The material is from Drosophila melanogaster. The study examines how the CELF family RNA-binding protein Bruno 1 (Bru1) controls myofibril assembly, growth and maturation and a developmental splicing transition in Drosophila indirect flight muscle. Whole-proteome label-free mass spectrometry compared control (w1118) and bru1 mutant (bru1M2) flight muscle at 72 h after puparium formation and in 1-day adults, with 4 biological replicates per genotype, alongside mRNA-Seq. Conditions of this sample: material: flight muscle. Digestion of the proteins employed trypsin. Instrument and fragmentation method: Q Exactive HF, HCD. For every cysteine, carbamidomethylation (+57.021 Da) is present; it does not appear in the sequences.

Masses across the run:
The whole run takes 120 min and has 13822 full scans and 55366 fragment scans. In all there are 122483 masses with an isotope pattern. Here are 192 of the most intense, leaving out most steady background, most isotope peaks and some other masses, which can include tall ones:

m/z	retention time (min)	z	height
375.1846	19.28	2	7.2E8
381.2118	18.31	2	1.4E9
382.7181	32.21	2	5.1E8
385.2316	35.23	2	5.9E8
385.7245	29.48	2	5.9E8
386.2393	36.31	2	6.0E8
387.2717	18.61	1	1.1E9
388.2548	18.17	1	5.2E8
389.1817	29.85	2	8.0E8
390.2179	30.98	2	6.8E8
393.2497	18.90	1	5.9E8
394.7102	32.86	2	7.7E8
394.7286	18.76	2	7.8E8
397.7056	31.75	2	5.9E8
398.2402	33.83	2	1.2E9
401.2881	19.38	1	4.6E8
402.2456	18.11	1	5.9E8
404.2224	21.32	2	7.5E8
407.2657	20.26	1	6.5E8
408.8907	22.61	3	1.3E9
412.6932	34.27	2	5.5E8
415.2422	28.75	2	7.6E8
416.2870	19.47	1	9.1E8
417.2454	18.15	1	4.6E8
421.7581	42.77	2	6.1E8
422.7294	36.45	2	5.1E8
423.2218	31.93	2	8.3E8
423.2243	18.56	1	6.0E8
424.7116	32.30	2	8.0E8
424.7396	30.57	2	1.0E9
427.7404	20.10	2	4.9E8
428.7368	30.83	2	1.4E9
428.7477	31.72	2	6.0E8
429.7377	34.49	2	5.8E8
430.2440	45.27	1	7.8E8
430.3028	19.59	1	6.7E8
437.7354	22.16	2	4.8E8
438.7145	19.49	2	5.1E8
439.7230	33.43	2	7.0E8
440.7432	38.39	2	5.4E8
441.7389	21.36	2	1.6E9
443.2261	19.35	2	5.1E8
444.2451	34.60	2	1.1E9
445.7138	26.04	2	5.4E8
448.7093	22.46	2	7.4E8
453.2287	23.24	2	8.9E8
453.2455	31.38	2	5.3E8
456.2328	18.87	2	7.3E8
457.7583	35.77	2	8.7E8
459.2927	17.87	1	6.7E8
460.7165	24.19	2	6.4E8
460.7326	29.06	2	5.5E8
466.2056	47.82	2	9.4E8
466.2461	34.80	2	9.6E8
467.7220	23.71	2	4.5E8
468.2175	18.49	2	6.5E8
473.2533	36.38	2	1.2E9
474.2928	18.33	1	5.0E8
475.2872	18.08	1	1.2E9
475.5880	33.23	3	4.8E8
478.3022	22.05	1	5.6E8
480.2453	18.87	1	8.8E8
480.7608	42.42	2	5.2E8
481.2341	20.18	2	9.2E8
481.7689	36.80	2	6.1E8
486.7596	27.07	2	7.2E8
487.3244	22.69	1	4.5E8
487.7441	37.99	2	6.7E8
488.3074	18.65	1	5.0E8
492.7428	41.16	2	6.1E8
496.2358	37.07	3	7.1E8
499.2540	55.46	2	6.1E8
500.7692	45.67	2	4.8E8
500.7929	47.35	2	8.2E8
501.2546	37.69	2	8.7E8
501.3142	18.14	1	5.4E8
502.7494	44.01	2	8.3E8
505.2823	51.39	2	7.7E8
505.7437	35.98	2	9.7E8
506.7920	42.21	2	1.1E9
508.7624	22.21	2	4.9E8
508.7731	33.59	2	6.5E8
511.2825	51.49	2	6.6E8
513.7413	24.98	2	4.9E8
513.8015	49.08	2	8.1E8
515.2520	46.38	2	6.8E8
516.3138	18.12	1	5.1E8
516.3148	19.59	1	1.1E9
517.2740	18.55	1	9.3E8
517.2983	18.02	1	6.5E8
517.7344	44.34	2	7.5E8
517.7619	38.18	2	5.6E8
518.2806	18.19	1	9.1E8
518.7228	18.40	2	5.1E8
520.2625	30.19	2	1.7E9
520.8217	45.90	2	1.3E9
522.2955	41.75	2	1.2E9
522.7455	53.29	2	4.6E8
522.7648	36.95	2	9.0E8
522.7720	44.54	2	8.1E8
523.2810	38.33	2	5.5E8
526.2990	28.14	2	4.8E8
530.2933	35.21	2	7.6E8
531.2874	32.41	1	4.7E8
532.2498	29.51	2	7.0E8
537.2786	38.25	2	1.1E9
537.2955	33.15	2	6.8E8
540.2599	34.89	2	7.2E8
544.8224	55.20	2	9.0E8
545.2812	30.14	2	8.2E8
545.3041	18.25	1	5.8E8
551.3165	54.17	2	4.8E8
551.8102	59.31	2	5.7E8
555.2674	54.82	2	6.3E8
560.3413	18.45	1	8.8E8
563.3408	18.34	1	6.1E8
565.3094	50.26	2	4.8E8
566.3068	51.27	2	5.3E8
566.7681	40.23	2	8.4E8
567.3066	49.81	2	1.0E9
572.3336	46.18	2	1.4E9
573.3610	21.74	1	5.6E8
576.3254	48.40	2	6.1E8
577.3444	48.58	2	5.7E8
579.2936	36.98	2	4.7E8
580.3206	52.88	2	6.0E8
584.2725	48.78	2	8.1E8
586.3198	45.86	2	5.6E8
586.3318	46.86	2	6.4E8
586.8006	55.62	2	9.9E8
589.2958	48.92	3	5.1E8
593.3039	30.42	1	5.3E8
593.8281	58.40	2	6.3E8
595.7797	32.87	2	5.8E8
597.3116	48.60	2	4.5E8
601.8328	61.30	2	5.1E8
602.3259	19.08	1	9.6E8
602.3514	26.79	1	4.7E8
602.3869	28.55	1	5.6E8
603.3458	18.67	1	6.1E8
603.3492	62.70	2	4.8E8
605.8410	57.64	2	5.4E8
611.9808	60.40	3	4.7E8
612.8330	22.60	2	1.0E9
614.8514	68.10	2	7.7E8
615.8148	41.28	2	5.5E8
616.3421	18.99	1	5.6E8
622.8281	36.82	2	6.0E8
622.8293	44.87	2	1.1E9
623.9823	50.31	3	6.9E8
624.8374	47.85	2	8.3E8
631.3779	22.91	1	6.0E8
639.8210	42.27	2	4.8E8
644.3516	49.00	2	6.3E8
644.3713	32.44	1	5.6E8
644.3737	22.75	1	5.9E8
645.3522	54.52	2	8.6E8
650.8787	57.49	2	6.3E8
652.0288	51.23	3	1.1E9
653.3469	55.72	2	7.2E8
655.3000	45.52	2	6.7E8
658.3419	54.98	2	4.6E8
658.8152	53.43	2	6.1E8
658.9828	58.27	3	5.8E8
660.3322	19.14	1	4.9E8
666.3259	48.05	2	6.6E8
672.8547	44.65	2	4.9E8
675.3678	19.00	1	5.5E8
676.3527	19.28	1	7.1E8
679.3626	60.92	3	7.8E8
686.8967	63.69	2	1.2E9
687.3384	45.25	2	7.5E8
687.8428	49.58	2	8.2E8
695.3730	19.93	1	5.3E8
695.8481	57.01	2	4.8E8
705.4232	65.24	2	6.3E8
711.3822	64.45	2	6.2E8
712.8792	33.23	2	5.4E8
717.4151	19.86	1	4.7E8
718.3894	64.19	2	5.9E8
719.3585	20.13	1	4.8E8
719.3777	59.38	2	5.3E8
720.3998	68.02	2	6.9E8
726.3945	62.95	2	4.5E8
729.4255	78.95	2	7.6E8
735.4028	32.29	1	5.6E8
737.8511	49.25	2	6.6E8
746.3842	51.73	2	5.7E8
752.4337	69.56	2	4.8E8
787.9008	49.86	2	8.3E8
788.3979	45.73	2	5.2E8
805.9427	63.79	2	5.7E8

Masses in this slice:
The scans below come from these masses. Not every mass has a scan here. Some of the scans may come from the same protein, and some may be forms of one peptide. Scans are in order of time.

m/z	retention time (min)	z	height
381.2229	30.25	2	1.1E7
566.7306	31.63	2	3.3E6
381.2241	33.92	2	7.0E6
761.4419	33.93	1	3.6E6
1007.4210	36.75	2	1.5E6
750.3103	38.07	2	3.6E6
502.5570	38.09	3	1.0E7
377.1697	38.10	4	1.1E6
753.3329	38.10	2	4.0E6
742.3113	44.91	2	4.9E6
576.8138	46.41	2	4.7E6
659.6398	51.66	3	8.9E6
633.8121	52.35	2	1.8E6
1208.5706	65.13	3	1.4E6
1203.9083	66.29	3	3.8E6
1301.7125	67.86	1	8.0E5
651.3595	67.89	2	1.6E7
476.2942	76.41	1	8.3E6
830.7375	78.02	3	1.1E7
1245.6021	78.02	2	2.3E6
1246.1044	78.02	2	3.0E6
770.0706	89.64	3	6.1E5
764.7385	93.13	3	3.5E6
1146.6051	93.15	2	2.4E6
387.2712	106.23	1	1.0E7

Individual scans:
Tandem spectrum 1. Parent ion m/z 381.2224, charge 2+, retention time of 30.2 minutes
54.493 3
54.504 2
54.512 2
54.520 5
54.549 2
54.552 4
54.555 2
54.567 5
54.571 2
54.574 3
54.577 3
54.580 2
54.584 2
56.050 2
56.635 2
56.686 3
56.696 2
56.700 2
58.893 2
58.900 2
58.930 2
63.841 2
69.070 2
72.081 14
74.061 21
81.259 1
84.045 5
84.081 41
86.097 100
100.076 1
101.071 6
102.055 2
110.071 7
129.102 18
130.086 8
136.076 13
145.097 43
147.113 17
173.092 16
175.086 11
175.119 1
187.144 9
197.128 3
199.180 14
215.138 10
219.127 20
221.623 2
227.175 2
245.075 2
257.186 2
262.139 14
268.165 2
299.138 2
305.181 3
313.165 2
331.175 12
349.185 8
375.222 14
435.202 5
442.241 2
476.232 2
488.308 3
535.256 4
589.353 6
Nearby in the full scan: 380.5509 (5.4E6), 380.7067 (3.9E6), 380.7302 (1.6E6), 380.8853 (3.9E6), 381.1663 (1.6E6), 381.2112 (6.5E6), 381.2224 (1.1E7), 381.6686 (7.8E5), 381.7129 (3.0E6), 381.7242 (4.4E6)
Peak assignments: 147.113 -> y1 +K, 262.139 -> y2 +D, 375.222 -> y3 +L, 488.308 -> y4 +I, 589.353 -> y5 +T, 173.092 -> b2 +TA, 129.102 -> y1-18, 130.086 -> y1-17, 74.061 -> a1, 145.097 -> a2, 187.144 -> internal TI-28, 197.128 -> internal TI-18, 199.180 -> internal IL-28, 215.138 -> internal TI, 227.175 -> internal IL, 84.081 -> immonium K-17, 86.097 -> immonium L/I
Leading candidate: TATILDK (0.99)
Source protein: Ryanodine receptor (RyR, Q24498)

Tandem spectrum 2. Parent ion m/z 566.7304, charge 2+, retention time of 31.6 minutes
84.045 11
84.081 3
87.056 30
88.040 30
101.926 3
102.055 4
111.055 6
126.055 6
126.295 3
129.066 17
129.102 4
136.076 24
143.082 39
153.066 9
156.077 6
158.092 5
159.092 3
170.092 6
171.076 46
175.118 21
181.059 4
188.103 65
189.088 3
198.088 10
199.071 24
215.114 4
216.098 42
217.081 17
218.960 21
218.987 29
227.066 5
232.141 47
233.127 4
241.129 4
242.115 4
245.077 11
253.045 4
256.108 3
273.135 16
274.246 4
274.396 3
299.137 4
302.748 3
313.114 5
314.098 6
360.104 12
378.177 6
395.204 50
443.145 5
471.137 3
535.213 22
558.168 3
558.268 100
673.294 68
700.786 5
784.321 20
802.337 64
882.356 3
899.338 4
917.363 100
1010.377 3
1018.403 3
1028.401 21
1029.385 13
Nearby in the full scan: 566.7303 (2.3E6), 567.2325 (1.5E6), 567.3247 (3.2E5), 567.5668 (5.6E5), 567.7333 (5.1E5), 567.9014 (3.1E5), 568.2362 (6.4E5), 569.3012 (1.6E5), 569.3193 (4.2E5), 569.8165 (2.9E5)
Peak assignments: 175.118 -> y1 +R, 232.141 -> y2 +G, 395.204 -> y3 +Y, 558.268 -> y4 +Y, 673.294 -> y5 +D, 802.337 -> y6 +E, 917.363 -> y7 +D, 1018.403 -> y8 +T, 216.098 -> b2 +NT, 158.092 -> y1-17, 215.114 -> y2-17, 378.177 -> y3-17, 784.321 -> y6-18, 198.088 -> b2-18, 199.071 -> b2-17, 313.114 -> b3-18, 314.098 -> b3-17, 443.145 -> b4-17, 558.168 -> b5-17, 87.056 -> a1, 188.103 -> a2, 189.088 -> internal TD-28, 217.081 -> internal TD, 227.066 -> internal DE-18, 245.077 -> internal DE, 360.104 -> internal DED, 84.045 -> immonium E-18, 88.040 -> immonium D, 102.055 -> immonium E, 136.076 -> immonium Y
Leading candidate: NTDEDYYGR (0.99)
Source protein: Ryanodine receptor (RyR, Q24498)

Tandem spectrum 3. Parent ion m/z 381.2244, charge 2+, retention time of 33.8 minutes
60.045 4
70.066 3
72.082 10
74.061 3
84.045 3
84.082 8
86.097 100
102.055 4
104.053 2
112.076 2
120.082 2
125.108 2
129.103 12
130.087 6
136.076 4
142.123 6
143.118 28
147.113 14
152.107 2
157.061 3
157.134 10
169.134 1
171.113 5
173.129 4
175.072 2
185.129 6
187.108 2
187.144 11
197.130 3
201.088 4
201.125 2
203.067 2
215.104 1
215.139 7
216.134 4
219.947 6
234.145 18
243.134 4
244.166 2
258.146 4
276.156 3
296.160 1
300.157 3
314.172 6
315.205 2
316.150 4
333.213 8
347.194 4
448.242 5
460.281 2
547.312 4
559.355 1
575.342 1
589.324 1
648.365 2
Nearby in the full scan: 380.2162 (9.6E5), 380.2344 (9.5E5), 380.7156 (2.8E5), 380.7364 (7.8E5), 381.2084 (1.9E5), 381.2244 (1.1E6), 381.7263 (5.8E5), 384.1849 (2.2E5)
Peak assignments: 147.113 -> y1 +K, 234.145 -> y2 +S, 333.213 -> y3 +V, 448.242 -> y4 +D, 547.312 -> y5 +V, 215.139 -> b2 +LT, 129.103 -> y1-18, 130.087 -> y1-17, 216.134 -> y2-18, 315.205 -> y3-18, 197.130 -> b2-18, 187.144 -> a2, 173.129 -> internal TV-28, 187.108 -> internal VS, 201.125 -> internal TV, 215.104 -> internal VD, 314.172 -> internal VDV, 316.150 -> internal TVD, 60.045 -> immonium S, 72.082 -> immonium V, 74.061 -> immonium T, 84.082 -> immonium K-17, 86.097 -> immonium L/I
Leading candidate: LTVDVSK (0.99)
Source protein: Ryanodine receptor (RyR, Q24498)
Probable co-eluting peptide: GLELAEK/2 at m/z 380.22, with 171.113 -> b2, 276.156 -> y2, 300.157 -> b3, 347.194 -> y3, 460.281 -> y4, 589.324 -> y5

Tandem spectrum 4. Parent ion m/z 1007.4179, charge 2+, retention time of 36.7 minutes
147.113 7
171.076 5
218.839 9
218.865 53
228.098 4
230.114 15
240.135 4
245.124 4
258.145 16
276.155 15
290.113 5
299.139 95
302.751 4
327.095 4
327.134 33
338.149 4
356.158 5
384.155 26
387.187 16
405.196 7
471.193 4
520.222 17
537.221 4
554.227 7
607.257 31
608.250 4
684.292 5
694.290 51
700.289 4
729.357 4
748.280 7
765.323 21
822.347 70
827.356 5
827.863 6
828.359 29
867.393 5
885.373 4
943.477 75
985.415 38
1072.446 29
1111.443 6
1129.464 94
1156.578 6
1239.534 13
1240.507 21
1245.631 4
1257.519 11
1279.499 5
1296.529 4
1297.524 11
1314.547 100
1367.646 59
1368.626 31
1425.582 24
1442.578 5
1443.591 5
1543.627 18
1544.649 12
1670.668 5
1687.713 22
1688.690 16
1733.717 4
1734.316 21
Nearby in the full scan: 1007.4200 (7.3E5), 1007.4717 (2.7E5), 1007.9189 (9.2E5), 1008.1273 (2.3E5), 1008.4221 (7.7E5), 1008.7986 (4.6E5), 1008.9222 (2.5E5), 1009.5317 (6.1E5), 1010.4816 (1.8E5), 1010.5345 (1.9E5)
Peak assignments: 147.113 -> y1 +K, 276.155 -> y2 +E, 405.196 -> y3 +E, 520.222 -> y4 +D, 607.257 -> y5 +S, 694.290 -> y6 +S, 765.323 -> y7 +A, 822.347 -> y8 +G, 985.415 -> y9 +Y, 1072.446 -> y10 +S, 1129.464 -> y11 +G, 1257.519 -> y12 +Q, 1314.547 -> y13 +G, 1442.578 -> y14 +Q, 1543.627 -> y15 +T, 1687.713 -> y17 +GS, 327.134 -> b2 +YY, 384.155 -> b3 +G, 471.193 -> b4 +S, 700.289 -> b6 +TQ, 885.373 -> b8 +GQ, 258.145 -> y2-18, 387.187 -> y3-18, 1111.443 -> y11-18, 1239.534 -> y12-18, 1240.507 -> y12-17, 1296.529 -> y13-18, 1297.524 -> y13-17, 1425.582 -> y14-17, 1670.668 -> y17-17, 554.227 -> b5-18, 299.139 -> a2, 356.158 -> a3, 230.114 -> internal TQ, 1443.591 -> y14 M+1
Leading candidate: YYGSTQGQGSYGASSDEEK (0.99)
Source protein: Ryanodine receptor (RyR, Q24498)

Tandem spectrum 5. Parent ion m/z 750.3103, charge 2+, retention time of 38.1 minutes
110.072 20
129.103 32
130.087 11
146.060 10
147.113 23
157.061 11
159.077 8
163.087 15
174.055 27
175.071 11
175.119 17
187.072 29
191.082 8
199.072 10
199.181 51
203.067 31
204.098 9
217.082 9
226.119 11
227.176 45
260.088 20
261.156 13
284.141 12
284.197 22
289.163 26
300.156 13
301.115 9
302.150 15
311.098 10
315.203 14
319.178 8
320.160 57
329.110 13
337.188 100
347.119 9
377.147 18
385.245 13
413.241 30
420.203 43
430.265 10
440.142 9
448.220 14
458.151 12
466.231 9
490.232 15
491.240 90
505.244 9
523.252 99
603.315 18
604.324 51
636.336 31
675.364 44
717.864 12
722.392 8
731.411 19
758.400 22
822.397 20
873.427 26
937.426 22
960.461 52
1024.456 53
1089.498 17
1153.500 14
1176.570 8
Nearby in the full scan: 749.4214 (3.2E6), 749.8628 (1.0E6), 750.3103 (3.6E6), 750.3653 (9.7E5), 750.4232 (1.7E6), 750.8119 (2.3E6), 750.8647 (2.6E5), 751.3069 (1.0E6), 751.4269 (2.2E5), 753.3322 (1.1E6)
Peak assignments: 175.119 -> y1 +R, 289.163 -> y2 +N, 420.203 -> y3 +M, 491.240 -> y4 +A, 604.324 -> y5 +L, 675.364 -> y6 +A, 822.397 -> y7 +M(+15.99), 937.426 -> y8 +D, 1024.456 -> y9 +S, 1153.500 -> y10 +E, 203.067 -> b2 +SD, 260.088 -> b3 +G, 347.119 -> b4 +S, 758.400 -> y7-64, 873.427 -> y8-64, 960.461 -> y9-64, 1089.498 -> y10-64, 329.110 -> b4-18, 458.151 -> b5-18, 175.071 -> a2
Leading candidate: SDGSESDM(+15.99)ALAMNR (0.99)
Source protein: Ryanodine receptor (RyR, Q24498)

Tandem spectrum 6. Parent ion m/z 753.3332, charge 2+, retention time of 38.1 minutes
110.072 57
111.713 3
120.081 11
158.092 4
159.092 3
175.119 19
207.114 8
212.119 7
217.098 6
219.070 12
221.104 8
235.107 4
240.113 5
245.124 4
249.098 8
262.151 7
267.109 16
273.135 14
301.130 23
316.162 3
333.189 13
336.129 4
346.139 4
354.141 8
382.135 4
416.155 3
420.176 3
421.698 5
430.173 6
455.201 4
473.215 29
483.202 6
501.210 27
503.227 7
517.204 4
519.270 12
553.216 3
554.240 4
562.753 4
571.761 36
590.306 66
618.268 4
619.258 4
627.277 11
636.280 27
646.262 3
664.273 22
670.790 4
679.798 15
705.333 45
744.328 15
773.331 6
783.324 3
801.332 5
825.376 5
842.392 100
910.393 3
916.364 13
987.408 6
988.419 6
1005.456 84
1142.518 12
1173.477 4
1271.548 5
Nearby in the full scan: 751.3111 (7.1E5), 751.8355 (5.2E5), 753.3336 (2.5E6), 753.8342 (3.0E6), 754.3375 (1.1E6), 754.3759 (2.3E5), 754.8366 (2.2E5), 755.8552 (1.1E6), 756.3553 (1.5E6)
Peak assignments: 175.119 -> y1 +R, 262.151 -> y2 +S, 333.189 -> y3 +A, 519.270 -> y4 +W, 590.306 -> y5 +A, 705.333 -> y6 +D, 842.392 -> y7 +H, 421.698 -> y7(2+), 1005.456 -> y8 +Y, 503.227 -> y8(2+), 1142.518 -> y9 +H, 571.761 -> y9(2+), 1271.548 -> y10 +E, 636.280 -> y10(2+), 679.798 -> y11(2+) +S, 235.107 -> b2 +FS, 501.210 -> b4 +EH, 664.273 -> b5 +Y, 801.332 -> b6 +H, 916.364 -> b7 +D, 987.408 -> b8 +A, 1173.477 -> b9 +W, 158.092 -> y1-17, 245.124 -> y2-17, 316.162 -> y3-17, 988.419 -> y8-17, 562.753 -> y9-18(2+), 627.277 -> y10-18(2+), 670.790 -> y11-18(2+), 217.098 -> b2-18, 346.139 -> b3-18, 483.202 -> b4-18, 646.262 -> b5-18, 783.324 -> b6-18, 207.114 -> a2, 473.215 -> a4, 744.328 -> precursor-18(2+), 249.098 -> internal EH-18, 267.109 -> internal EH, 273.135 -> internal HY-28, 301.130 -> internal HY, 336.129 -> internal SEH-18, 354.141 -> internal SEH, 416.155 -> internal YHD, 430.173 -> internal EHY, 517.204 -> internal SEHY, 553.216 -> internal HYHD, 110.072 -> immonium H, 120.081 -> immonium F, 159.092 -> immonium W
Leading candidate: FSEHYHDAWASR (0.99)
Source protein: Ryanodine receptor (RyR, Q24498)

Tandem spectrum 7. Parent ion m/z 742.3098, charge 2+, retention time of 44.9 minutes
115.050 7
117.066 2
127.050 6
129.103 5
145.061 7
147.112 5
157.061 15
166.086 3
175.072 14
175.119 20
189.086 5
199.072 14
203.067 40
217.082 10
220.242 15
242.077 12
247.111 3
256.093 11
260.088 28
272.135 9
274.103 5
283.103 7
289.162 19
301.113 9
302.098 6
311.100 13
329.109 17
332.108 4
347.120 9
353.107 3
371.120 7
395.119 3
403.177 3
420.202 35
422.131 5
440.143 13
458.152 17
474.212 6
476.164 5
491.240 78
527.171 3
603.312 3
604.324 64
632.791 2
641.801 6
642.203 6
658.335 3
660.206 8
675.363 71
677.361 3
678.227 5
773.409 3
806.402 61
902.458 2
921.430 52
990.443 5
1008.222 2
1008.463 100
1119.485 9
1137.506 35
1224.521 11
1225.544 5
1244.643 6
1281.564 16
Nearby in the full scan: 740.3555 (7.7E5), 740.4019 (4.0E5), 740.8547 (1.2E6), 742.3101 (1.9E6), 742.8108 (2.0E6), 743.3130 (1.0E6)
Against scan 5, the neutral mass is about 16.00 Da lighter. The peaks in common include scan 5's b3, b4, y1, y2, y3, y4, y5 and y6. Shifted by that mass: scan 5's y7 to 806.402, y8 to 921.430, y9 to 1008.463, y10 to 1137.506.
Peak assignments: 175.119 -> y1 +R, 289.162 -> y2 +N, 420.202 -> y3 +M, 491.240 -> y4 +A, 604.324 -> y5 +L, 675.363 -> y6 +A, 806.402 -> y7 +M, 921.430 -> y8 +D, 1008.463 -> y9 +S, 1137.506 -> y10 +E, 1281.564 -> y12 +GS, 203.067 -> b2 +SD, 260.088 -> b3 +G, 347.120 -> b4 +S, 476.164 -> b5 +E, 678.227 -> b7 +SD, 272.135 -> y2-17, 403.177 -> y3-17, 474.212 -> y4-17, 658.335 -> y6-17, 990.443 -> y9-18, 1119.485 -> y10-18, 242.077 -> b3-18, 329.109 -> b4-18, 458.152 -> b5-18, 660.206 -> b7-18, 175.072 -> a2, 117.066 -> internal GS-28, 127.050 -> internal GS-18, 145.061 -> internal GS, 189.086 -> internal SE-28, 199.072 -> internal SE-18, 217.082 -> internal SE, 256.093 -> internal GSE-18, 274.103 -> internal GSE, 332.108 -> internal ESD
Leading candidate: SDGSESDMALAMNR (0.99)
Source protein: Ryanodine receptor (RyR, Q24498)

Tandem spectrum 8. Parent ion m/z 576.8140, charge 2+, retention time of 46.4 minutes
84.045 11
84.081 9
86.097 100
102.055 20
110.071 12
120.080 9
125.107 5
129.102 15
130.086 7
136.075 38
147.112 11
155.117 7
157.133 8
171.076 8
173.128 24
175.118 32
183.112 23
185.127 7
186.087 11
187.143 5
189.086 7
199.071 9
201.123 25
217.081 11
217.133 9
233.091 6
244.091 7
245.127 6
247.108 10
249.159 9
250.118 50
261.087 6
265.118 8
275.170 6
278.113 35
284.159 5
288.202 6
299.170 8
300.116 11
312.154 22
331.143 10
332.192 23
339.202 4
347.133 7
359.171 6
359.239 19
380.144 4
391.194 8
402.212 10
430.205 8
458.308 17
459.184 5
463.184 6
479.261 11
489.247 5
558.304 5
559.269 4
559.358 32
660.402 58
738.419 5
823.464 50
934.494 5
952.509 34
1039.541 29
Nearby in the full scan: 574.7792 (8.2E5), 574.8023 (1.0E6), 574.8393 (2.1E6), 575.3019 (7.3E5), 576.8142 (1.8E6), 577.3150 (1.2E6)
Peak assignments: 175.118 -> y1 +R, 288.202 -> y2 +L, 359.239 -> y3 +A, 458.308 -> y4 +V, 559.358 -> y5 +T, 660.402 -> y6 +T, 823.464 -> y7 +Y, 952.509 -> y8 +E, 1039.541 -> y9 +S, 201.123 -> b2 +LS, 934.494 -> y8-18, 183.112 -> b2-18, 312.154 -> b3-18, 173.128 -> a2, 157.133 -> internal AL-28, 185.127 -> internal AL, 189.086 -> internal SE-28, 199.071 -> internal SE-18, 217.081 -> internal SE, 247.108 -> internal YT-18, 265.118 -> internal YT, 380.144 -> internal SEY, 84.045 -> immonium E-18, 86.097 -> immonium L/I, 102.055 -> immonium E, 136.075 -> immonium Y
Leading candidate: LSEYTTVALR (0.90)
Source protein: Ryanodine receptor (RyR, Q24498)

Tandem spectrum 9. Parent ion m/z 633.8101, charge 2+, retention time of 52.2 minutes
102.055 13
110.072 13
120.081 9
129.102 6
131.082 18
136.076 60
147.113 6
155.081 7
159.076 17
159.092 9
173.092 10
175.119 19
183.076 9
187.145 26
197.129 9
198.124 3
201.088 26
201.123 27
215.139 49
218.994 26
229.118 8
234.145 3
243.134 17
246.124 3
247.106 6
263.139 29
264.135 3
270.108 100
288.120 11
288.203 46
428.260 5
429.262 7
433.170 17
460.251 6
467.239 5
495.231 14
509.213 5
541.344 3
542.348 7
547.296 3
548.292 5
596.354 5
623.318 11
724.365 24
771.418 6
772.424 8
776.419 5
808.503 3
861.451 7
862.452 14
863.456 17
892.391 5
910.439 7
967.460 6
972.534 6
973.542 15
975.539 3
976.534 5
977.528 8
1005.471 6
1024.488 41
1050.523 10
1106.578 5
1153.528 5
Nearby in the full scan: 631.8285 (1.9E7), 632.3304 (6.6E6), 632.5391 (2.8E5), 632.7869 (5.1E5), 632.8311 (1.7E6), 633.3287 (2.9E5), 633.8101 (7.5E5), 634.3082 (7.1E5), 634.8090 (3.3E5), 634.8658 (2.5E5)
Peak assignments: 175.119 -> y1 +R, 288.203 -> y2 +I, 460.251 -> y4 +GD, 623.318 -> y5 +Y, 724.365 -> y6 +T, 910.439 -> y7 +W, 967.460 -> y8 +G, 1024.488 -> y9 +G, 1153.528 -> y10 +E, 243.134 -> b2 +LE, 215.139 -> a2, 102.055 -> immonium E, 136.076 -> immonium Y, 159.092 -> immonium W
Leading candidate: LEGGWTYGDIR (0.99)
Source protein: Ryanodine receptor (RyR, Q24498)

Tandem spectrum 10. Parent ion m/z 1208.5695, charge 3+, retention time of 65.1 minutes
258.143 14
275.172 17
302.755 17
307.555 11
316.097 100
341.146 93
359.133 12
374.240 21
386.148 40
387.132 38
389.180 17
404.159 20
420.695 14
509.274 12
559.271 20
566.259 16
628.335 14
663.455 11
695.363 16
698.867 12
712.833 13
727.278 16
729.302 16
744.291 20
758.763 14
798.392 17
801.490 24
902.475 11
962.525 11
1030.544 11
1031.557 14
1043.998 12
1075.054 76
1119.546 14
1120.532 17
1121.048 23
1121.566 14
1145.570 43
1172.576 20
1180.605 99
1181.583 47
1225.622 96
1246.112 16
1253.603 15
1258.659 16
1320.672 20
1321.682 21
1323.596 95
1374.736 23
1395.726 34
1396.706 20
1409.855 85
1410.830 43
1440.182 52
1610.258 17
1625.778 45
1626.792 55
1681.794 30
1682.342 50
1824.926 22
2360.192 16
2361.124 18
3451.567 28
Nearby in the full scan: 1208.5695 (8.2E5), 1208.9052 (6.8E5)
Peak assignments: 275.172 -> y2 +QK, 374.240 -> y3 +V, 801.490 -> y7, 1030.544 -> y9 +ND, 1145.570 -> y10 +D, 1258.659 -> y11 +L, 1395.726 -> y12 +H, 1075.054 -> y19(2+), 2360.192 -> y21 +PN, 1180.605 -> y21(2+), 1246.112 -> y22(2+) +M, 1440.182 -> y25(2+) +PQY, 1610.258 -> y28(2+) +PDQ, 404.159 -> b4, 744.291 -> b7 +PDQ, 258.143 -> y2-17, 316.097 -> b3-17, 386.148 -> b4-18, 387.132 -> b4-17, 727.278 -> b7-17, 341.146 -> internal PDQ, 389.180 -> internal PQY, 566.259 -> internal PDQPQ
Leading candidate: QM(+15.99)GAPDQPQYMPNPIDTNNVHLDNDLNSLVQK selected as M+1 (0.90)
Source protein: Ryanodine receptor (RyR, Q24498)

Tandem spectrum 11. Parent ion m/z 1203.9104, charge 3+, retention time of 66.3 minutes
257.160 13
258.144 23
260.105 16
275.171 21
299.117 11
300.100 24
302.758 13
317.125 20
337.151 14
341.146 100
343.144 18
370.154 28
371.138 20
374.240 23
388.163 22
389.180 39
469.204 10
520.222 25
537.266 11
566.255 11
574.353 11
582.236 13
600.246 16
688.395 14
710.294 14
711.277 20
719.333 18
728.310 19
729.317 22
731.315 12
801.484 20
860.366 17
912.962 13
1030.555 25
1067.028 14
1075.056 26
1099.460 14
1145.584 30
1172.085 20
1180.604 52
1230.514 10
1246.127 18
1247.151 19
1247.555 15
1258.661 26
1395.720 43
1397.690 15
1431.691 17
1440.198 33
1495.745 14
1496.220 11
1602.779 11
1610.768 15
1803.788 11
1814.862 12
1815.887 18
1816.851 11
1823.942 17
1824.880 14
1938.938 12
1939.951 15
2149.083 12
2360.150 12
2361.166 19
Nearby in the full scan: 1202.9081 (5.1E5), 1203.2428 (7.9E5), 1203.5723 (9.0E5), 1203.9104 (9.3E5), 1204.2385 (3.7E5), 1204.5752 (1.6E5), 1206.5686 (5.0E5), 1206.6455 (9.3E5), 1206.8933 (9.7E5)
Peak assignments: 275.171 -> y2 +QK, 374.240 -> y3 +V, 574.353 -> y5 +SL, 688.395 -> y6 +N, 801.484 -> y7 +L, 1030.555 -> y9 +ND, 1145.584 -> y10 +D, 1258.661 -> y11 +L, 1395.720 -> y12 +H, 1823.942 -> y16, 1938.938 -> y17 +D, 2149.083 -> y19 +PI, 1075.056 -> y19(2+), 2360.150 -> y21 +PN, 1180.604 -> y21(2+), 1246.127 -> y22(2+) +M, 1440.198 -> y25(2+) +PQY, 260.105 -> b2 +QM, 317.125 -> b3 +G, 388.163 -> b4 +A, 600.246 -> b6 +PD, 728.310 -> b7 +Q, 257.160 -> y2-18, 258.144 -> y2-17, 1172.085 -> y21-17(2+), 1431.691 -> y25-17(2+), 1495.745 -> y26-17(2+), 299.117 -> b3-18, 300.100 -> b3-17, 370.154 -> b4-18, 371.138 -> b4-17, 582.236 -> b6-18, 710.294 -> b7-18, 711.277 -> b7-17, 1099.460 -> b10-17, 1230.514 -> b11-17, 341.146 -> internal PDQ, 343.144 -> internal MPN, 389.180 -> internal PQY, 469.204 -> internal DQPQ, 520.222 -> internal PQYM, 537.266 -> internal PNPID, 566.255 -> internal PDQPQ, 729.317 -> internal PDQPQY, 731.315 -> internal PQYMPN, 1939.951 -> y17 M+1, 2361.166 -> y21 M+1
Leading candidate: QMGAPDQPQYMPNPIDTNNVHLDNDLNSLVQK selected as M+3 (0.98)
Source protein: Ryanodine receptor (RyR, Q24498)

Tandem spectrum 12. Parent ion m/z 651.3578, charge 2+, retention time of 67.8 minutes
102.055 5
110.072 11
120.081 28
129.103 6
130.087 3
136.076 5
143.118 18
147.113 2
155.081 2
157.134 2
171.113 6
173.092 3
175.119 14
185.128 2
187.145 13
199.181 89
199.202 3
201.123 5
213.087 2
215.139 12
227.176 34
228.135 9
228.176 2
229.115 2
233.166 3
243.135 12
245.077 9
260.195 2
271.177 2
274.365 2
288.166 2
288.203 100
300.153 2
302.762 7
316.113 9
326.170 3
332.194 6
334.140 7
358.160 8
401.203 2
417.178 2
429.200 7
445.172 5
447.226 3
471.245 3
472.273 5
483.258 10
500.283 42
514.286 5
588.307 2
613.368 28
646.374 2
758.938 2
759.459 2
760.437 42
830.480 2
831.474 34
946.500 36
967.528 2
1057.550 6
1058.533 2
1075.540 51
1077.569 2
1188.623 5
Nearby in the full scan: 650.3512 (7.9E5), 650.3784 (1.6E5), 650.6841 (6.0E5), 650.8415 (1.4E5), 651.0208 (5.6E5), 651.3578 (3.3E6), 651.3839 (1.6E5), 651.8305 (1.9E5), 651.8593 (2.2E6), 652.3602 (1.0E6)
Peak assignments: 175.119 -> y1 +R, 288.203 -> y2 +L, 500.283 -> y4 +PD, 613.368 -> y5 +L, 760.437 -> y6 +F, 831.474 -> y7 +A, 946.500 -> y8 +D, 1075.540 -> y9 +E, 1188.623 -> y10 +L, 227.176 -> b2 +LL, 471.245 -> b4 +ED, 271.177 -> y2-17, 483.258 -> y4-17, 199.181 -> a2, 213.087 -> internal PD, 215.139 -> internal LE-28, 243.135 -> internal LE, 245.077 -> internal ED, 316.113 -> internal EDA, 326.170 -> internal LPD, 332.194 -> internal AFL, 334.140 -> internal DAF, 358.160 -> internal LED, 429.200 -> internal LEDA, 447.226 -> internal DAFL, 102.055 -> immonium E, 120.081 -> immonium F
Leading candidate: LLEDAFLPDLR (0.99)
Source protein: Ryanodine receptor (RyR, Q24498)

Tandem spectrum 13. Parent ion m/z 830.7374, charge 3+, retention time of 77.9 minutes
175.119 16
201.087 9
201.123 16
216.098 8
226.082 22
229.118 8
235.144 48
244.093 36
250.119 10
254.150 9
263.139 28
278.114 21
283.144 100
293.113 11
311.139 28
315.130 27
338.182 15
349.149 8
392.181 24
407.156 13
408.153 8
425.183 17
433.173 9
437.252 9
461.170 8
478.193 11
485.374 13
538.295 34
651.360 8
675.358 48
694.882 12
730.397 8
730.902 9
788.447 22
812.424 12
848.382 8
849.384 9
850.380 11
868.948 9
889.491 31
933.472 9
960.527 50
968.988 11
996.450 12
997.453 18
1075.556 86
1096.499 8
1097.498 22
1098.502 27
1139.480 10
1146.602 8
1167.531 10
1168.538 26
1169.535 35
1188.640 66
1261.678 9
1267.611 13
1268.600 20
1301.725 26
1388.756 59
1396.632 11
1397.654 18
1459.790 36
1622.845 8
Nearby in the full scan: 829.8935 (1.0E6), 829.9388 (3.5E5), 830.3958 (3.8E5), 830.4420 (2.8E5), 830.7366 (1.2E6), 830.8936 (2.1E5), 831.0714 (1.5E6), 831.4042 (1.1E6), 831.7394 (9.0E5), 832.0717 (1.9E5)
Peak assignments: 175.119 -> y1 +R, 338.182 -> y2 +Y, 437.252 -> y3 +V, 538.295 -> y4 +T, 675.358 -> y5 +H, 788.447 -> y6 +L, 889.491 -> y7 +T, 960.527 -> y8 +A, 1075.556 -> y9 +D, 1188.640 -> y10 +L, 1301.725 -> y11 +L, 651.360 -> y11(2+), 1388.756 -> y12 +S, 694.882 -> y12(2+), 1459.790 -> y13 +A, 730.397 -> y13(2+), 1622.845 -> y14 +Y, 868.948 -> y15(2+) +N, 933.472 -> y16(2+) +E, 968.988 -> y17(2+) +A, 311.139 -> b2 +FY, 425.183 -> b3 +N, 408.153 -> b3-17, 1397.654 -> b12-18, 283.144 -> a2, 201.087 -> internal EA, 201.123 -> internal SL, 216.098 -> internal NE-28, 226.082 -> internal NE-18, 229.118 -> internal LD, 244.093 -> internal NE, 250.119 -> internal YN-28, 278.114 -> internal YN, 315.130 -> internal NEA, 349.149 -> internal NYA, 407.156 -> internal YNE, 478.193 -> internal YNEA, 730.902 -> y13(2+) M+1
Leading candidate: FYNEAENYASLLDATLHTVYR (0.99)
Source protein: Ryanodine receptor (RyR, Q24498)
Probable co-eluting peptide: VYEVATFYTMFMR/2 at m/z 829.39, with 263.139 -> b2, 392.181 -> b3, 848.382 -> y6, 1096.499 -> y8, 1167.531 -> y9

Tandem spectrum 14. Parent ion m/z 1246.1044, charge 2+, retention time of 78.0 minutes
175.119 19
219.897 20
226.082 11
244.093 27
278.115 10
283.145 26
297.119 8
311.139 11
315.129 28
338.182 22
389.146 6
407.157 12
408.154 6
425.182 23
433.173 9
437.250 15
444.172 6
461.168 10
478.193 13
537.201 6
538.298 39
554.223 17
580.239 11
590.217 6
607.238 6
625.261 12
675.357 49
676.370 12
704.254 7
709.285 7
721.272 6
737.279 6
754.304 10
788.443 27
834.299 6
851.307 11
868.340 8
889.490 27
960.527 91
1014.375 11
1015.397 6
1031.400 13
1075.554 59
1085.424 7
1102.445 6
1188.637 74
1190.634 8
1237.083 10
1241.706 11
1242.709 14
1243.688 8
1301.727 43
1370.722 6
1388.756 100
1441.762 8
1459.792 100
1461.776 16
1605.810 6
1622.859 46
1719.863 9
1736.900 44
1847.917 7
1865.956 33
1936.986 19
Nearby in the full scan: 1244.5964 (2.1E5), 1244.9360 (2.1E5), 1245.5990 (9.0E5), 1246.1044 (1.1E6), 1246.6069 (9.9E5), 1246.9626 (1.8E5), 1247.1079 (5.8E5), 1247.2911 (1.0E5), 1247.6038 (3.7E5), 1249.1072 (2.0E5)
Peak assignments: 175.119 -> y1 +R, 338.182 -> y2 +Y, 437.250 -> y3 +V, 538.298 -> y4 +T, 675.357 -> y5 +H, 788.443 -> y6 +L, 889.490 -> y7 +T, 960.527 -> y8 +A, 1075.554 -> y9 +D, 1188.637 -> y10 +L, 1301.727 -> y11 +L, 1388.756 -> y12 +S, 1459.792 -> y13 +A, 1622.859 -> y14 +Y, 1736.900 -> y15 +N, 1865.956 -> y16 +E, 1936.986 -> y17 +A, 311.139 -> b2 +FY, 425.182 -> b3 +N, 554.223 -> b4 +E, 625.261 -> b5 +A, 754.304 -> b6 +E, 868.340 -> b7 +N, 1102.445 -> b9 +YA, 1719.863 -> y15-17, 1847.917 -> y16-18, 408.154 -> b3-17, 537.201 -> b4-17, 737.279 -> b6-17, 1014.375 -> b8-17, 1085.424 -> b9-17, 283.145 -> a2, 1237.083 -> precursor-17(2+), 226.082 -> internal NE-18, 244.093 -> internal NE, 278.115 -> internal YN, 297.119 -> internal NEA-18, 315.129 -> internal NEA, 389.146 -> internal YNE-18, 407.157 -> internal YNE, 444.172 -> internal NEAE, 478.193 -> internal YNEA
Leading candidate: FYNEAENYASLLDATLHTVYR selected as M+1 (0.99)
Source protein: Ryanodine receptor (RyR, Q24498)

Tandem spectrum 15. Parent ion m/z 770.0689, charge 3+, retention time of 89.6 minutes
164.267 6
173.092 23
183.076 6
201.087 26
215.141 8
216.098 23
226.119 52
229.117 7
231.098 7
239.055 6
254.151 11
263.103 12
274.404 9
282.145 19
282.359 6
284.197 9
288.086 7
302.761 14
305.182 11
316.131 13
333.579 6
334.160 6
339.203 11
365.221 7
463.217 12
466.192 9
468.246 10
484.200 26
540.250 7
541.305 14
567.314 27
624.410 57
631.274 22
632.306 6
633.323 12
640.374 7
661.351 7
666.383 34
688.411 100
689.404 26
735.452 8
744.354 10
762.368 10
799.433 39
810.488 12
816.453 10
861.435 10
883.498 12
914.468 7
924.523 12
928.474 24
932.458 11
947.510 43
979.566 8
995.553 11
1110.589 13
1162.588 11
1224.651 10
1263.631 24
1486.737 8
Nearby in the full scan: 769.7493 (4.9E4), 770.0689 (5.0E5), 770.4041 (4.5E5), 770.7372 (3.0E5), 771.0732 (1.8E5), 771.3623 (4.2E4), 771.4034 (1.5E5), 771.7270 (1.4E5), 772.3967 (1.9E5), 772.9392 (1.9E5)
Peak assignments: 688.411 -> y6, 816.453 -> y7 +Q, 947.510 -> y8 +M, 1162.588 -> y10 +SQ, 1263.631 -> y11 +T, 201.087 -> b2 +EA, 762.368 -> b7, 861.435 -> b8 +V, 932.458 -> b9 +A, 624.410 -> y6-64, 799.433 -> y7-17, 183.076 -> b2-18, 282.145 -> b3-18, 484.200 -> b5-18, 631.274 -> b6-18, 744.354 -> b7-18, 914.468 -> b9-18, 173.092 -> a2, 216.098 -> internal SQ, 226.119 -> internal QP, 263.103 -> internal DF, 284.197 -> internal LVA, 316.131 -> internal PAM(+15.99), 463.217 -> internal SDFL
Leading candidate: EAVSDFLVALTSQMQPAM(+15.99)LLK (0.90)
Source protein: Ryanodine receptor (RyR, Q24498)

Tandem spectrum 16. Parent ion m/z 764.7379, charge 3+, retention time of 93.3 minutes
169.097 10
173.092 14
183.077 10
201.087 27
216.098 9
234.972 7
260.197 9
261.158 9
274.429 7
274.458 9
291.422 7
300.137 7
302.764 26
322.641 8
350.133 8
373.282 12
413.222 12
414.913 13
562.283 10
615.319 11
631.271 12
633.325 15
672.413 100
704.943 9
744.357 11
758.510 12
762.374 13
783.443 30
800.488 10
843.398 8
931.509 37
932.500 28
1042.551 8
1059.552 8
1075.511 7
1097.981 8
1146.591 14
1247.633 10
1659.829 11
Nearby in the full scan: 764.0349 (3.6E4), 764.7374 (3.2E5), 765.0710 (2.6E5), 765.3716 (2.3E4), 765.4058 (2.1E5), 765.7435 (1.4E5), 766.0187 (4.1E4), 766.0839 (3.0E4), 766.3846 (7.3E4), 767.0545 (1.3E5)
Relative to scan 15, this peptide measures about 15.99 Da lighter. Shared peaks include scan 15's b2 and b7. Shifted by that mass: scan 15's y6 to 672.413, y8 to 931.509, y11 to 1247.633.
Peak assignments: 260.197 -> y2 +LK, 373.282 -> y3 +L, 672.413 -> y6 +PAM, 931.509 -> y8 +MQ, 1059.552 -> y9 +Q, 1247.633 -> y11 +TS, 201.087 -> b2 +EA, 762.374 -> b7, 1146.591 -> b11, 783.443 -> y7-17, 1042.551 -> y9-17, 615.319 -> y11-18(2+), 183.077 -> b2-18, 631.271 -> b6-18, 744.357 -> b7-18, 173.092 -> a2, 169.097 -> internal PA, 216.098 -> internal SQ, 261.158 -> internal FL, 300.137 -> internal PAM, 350.133 -> internal SDF, 413.222 -> internal PAML
Leading candidate: EAVSDFLVALTSQMQPAMLLK (0.90)
Source protein: Ryanodine receptor (RyR, Q24498)

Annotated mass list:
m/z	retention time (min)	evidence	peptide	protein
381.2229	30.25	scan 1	TATILDK	RyR
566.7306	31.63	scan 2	NTDEDYYGR	RyR
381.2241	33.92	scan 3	LTVDVSK	RyR
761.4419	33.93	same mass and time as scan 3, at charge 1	LTVDVSK	RyR
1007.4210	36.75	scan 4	YYGSTQGQGSYGASSDEEK	RyR
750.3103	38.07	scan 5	SDGSESDM(+15.99)ALAMNR	RyR
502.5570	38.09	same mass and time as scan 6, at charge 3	FSEHYHDAWASR	RyR
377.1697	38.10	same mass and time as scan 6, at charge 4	FSEHYHDAWASR	RyR
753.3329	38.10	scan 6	FSEHYHDAWASR	RyR
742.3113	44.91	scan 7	SDGSESDMALAMNR	RyR
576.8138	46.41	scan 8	LSEYTTVALR	RyR
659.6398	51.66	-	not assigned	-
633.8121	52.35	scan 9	LEGGWTYGDIR	RyR
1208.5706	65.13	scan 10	QM(+15.99)GAPDQPQYMPNPIDTNNVHLDNDLNSLVQK selected as M+1	RyR
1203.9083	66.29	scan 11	QMGAPDQPQYMPNPIDTNNVHLDNDLNSLVQK selected as M+3	RyR
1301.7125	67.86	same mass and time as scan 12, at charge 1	LLEDAFLPDLR	RyR
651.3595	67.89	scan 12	LLEDAFLPDLR	RyR
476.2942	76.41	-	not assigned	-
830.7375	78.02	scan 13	FYNEAENYASLLDATLHTVYR	RyR
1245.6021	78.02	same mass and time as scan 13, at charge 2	FYNEAENYASLLDATLHTVYR	RyR
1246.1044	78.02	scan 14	FYNEAENYASLLDATLHTVYR selected as M+1	RyR
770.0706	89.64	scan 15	EAVSDFLVALTSQMQPAM(+15.99)LLK	RyR
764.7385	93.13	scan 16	EAVSDFLVALTSQMQPAMLLK	RyR
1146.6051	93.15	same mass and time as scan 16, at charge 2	EAVSDFLVALTSQMQPAMLLK	RyR
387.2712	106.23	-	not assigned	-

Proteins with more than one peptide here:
- Scans 1, 2, 3, 4, 5, 6, 7, 8, 9, 10, 11, 12, 13, 14, 15 and 16: 12 peptides of Ryanodine receptor (RyR, Q24498). These scans cover residues 2615-2646, 2662-2682, 2695-2715, 2720-2736, 2748-2766, 2813-2865 and 2867-2877 of its 5127 residues.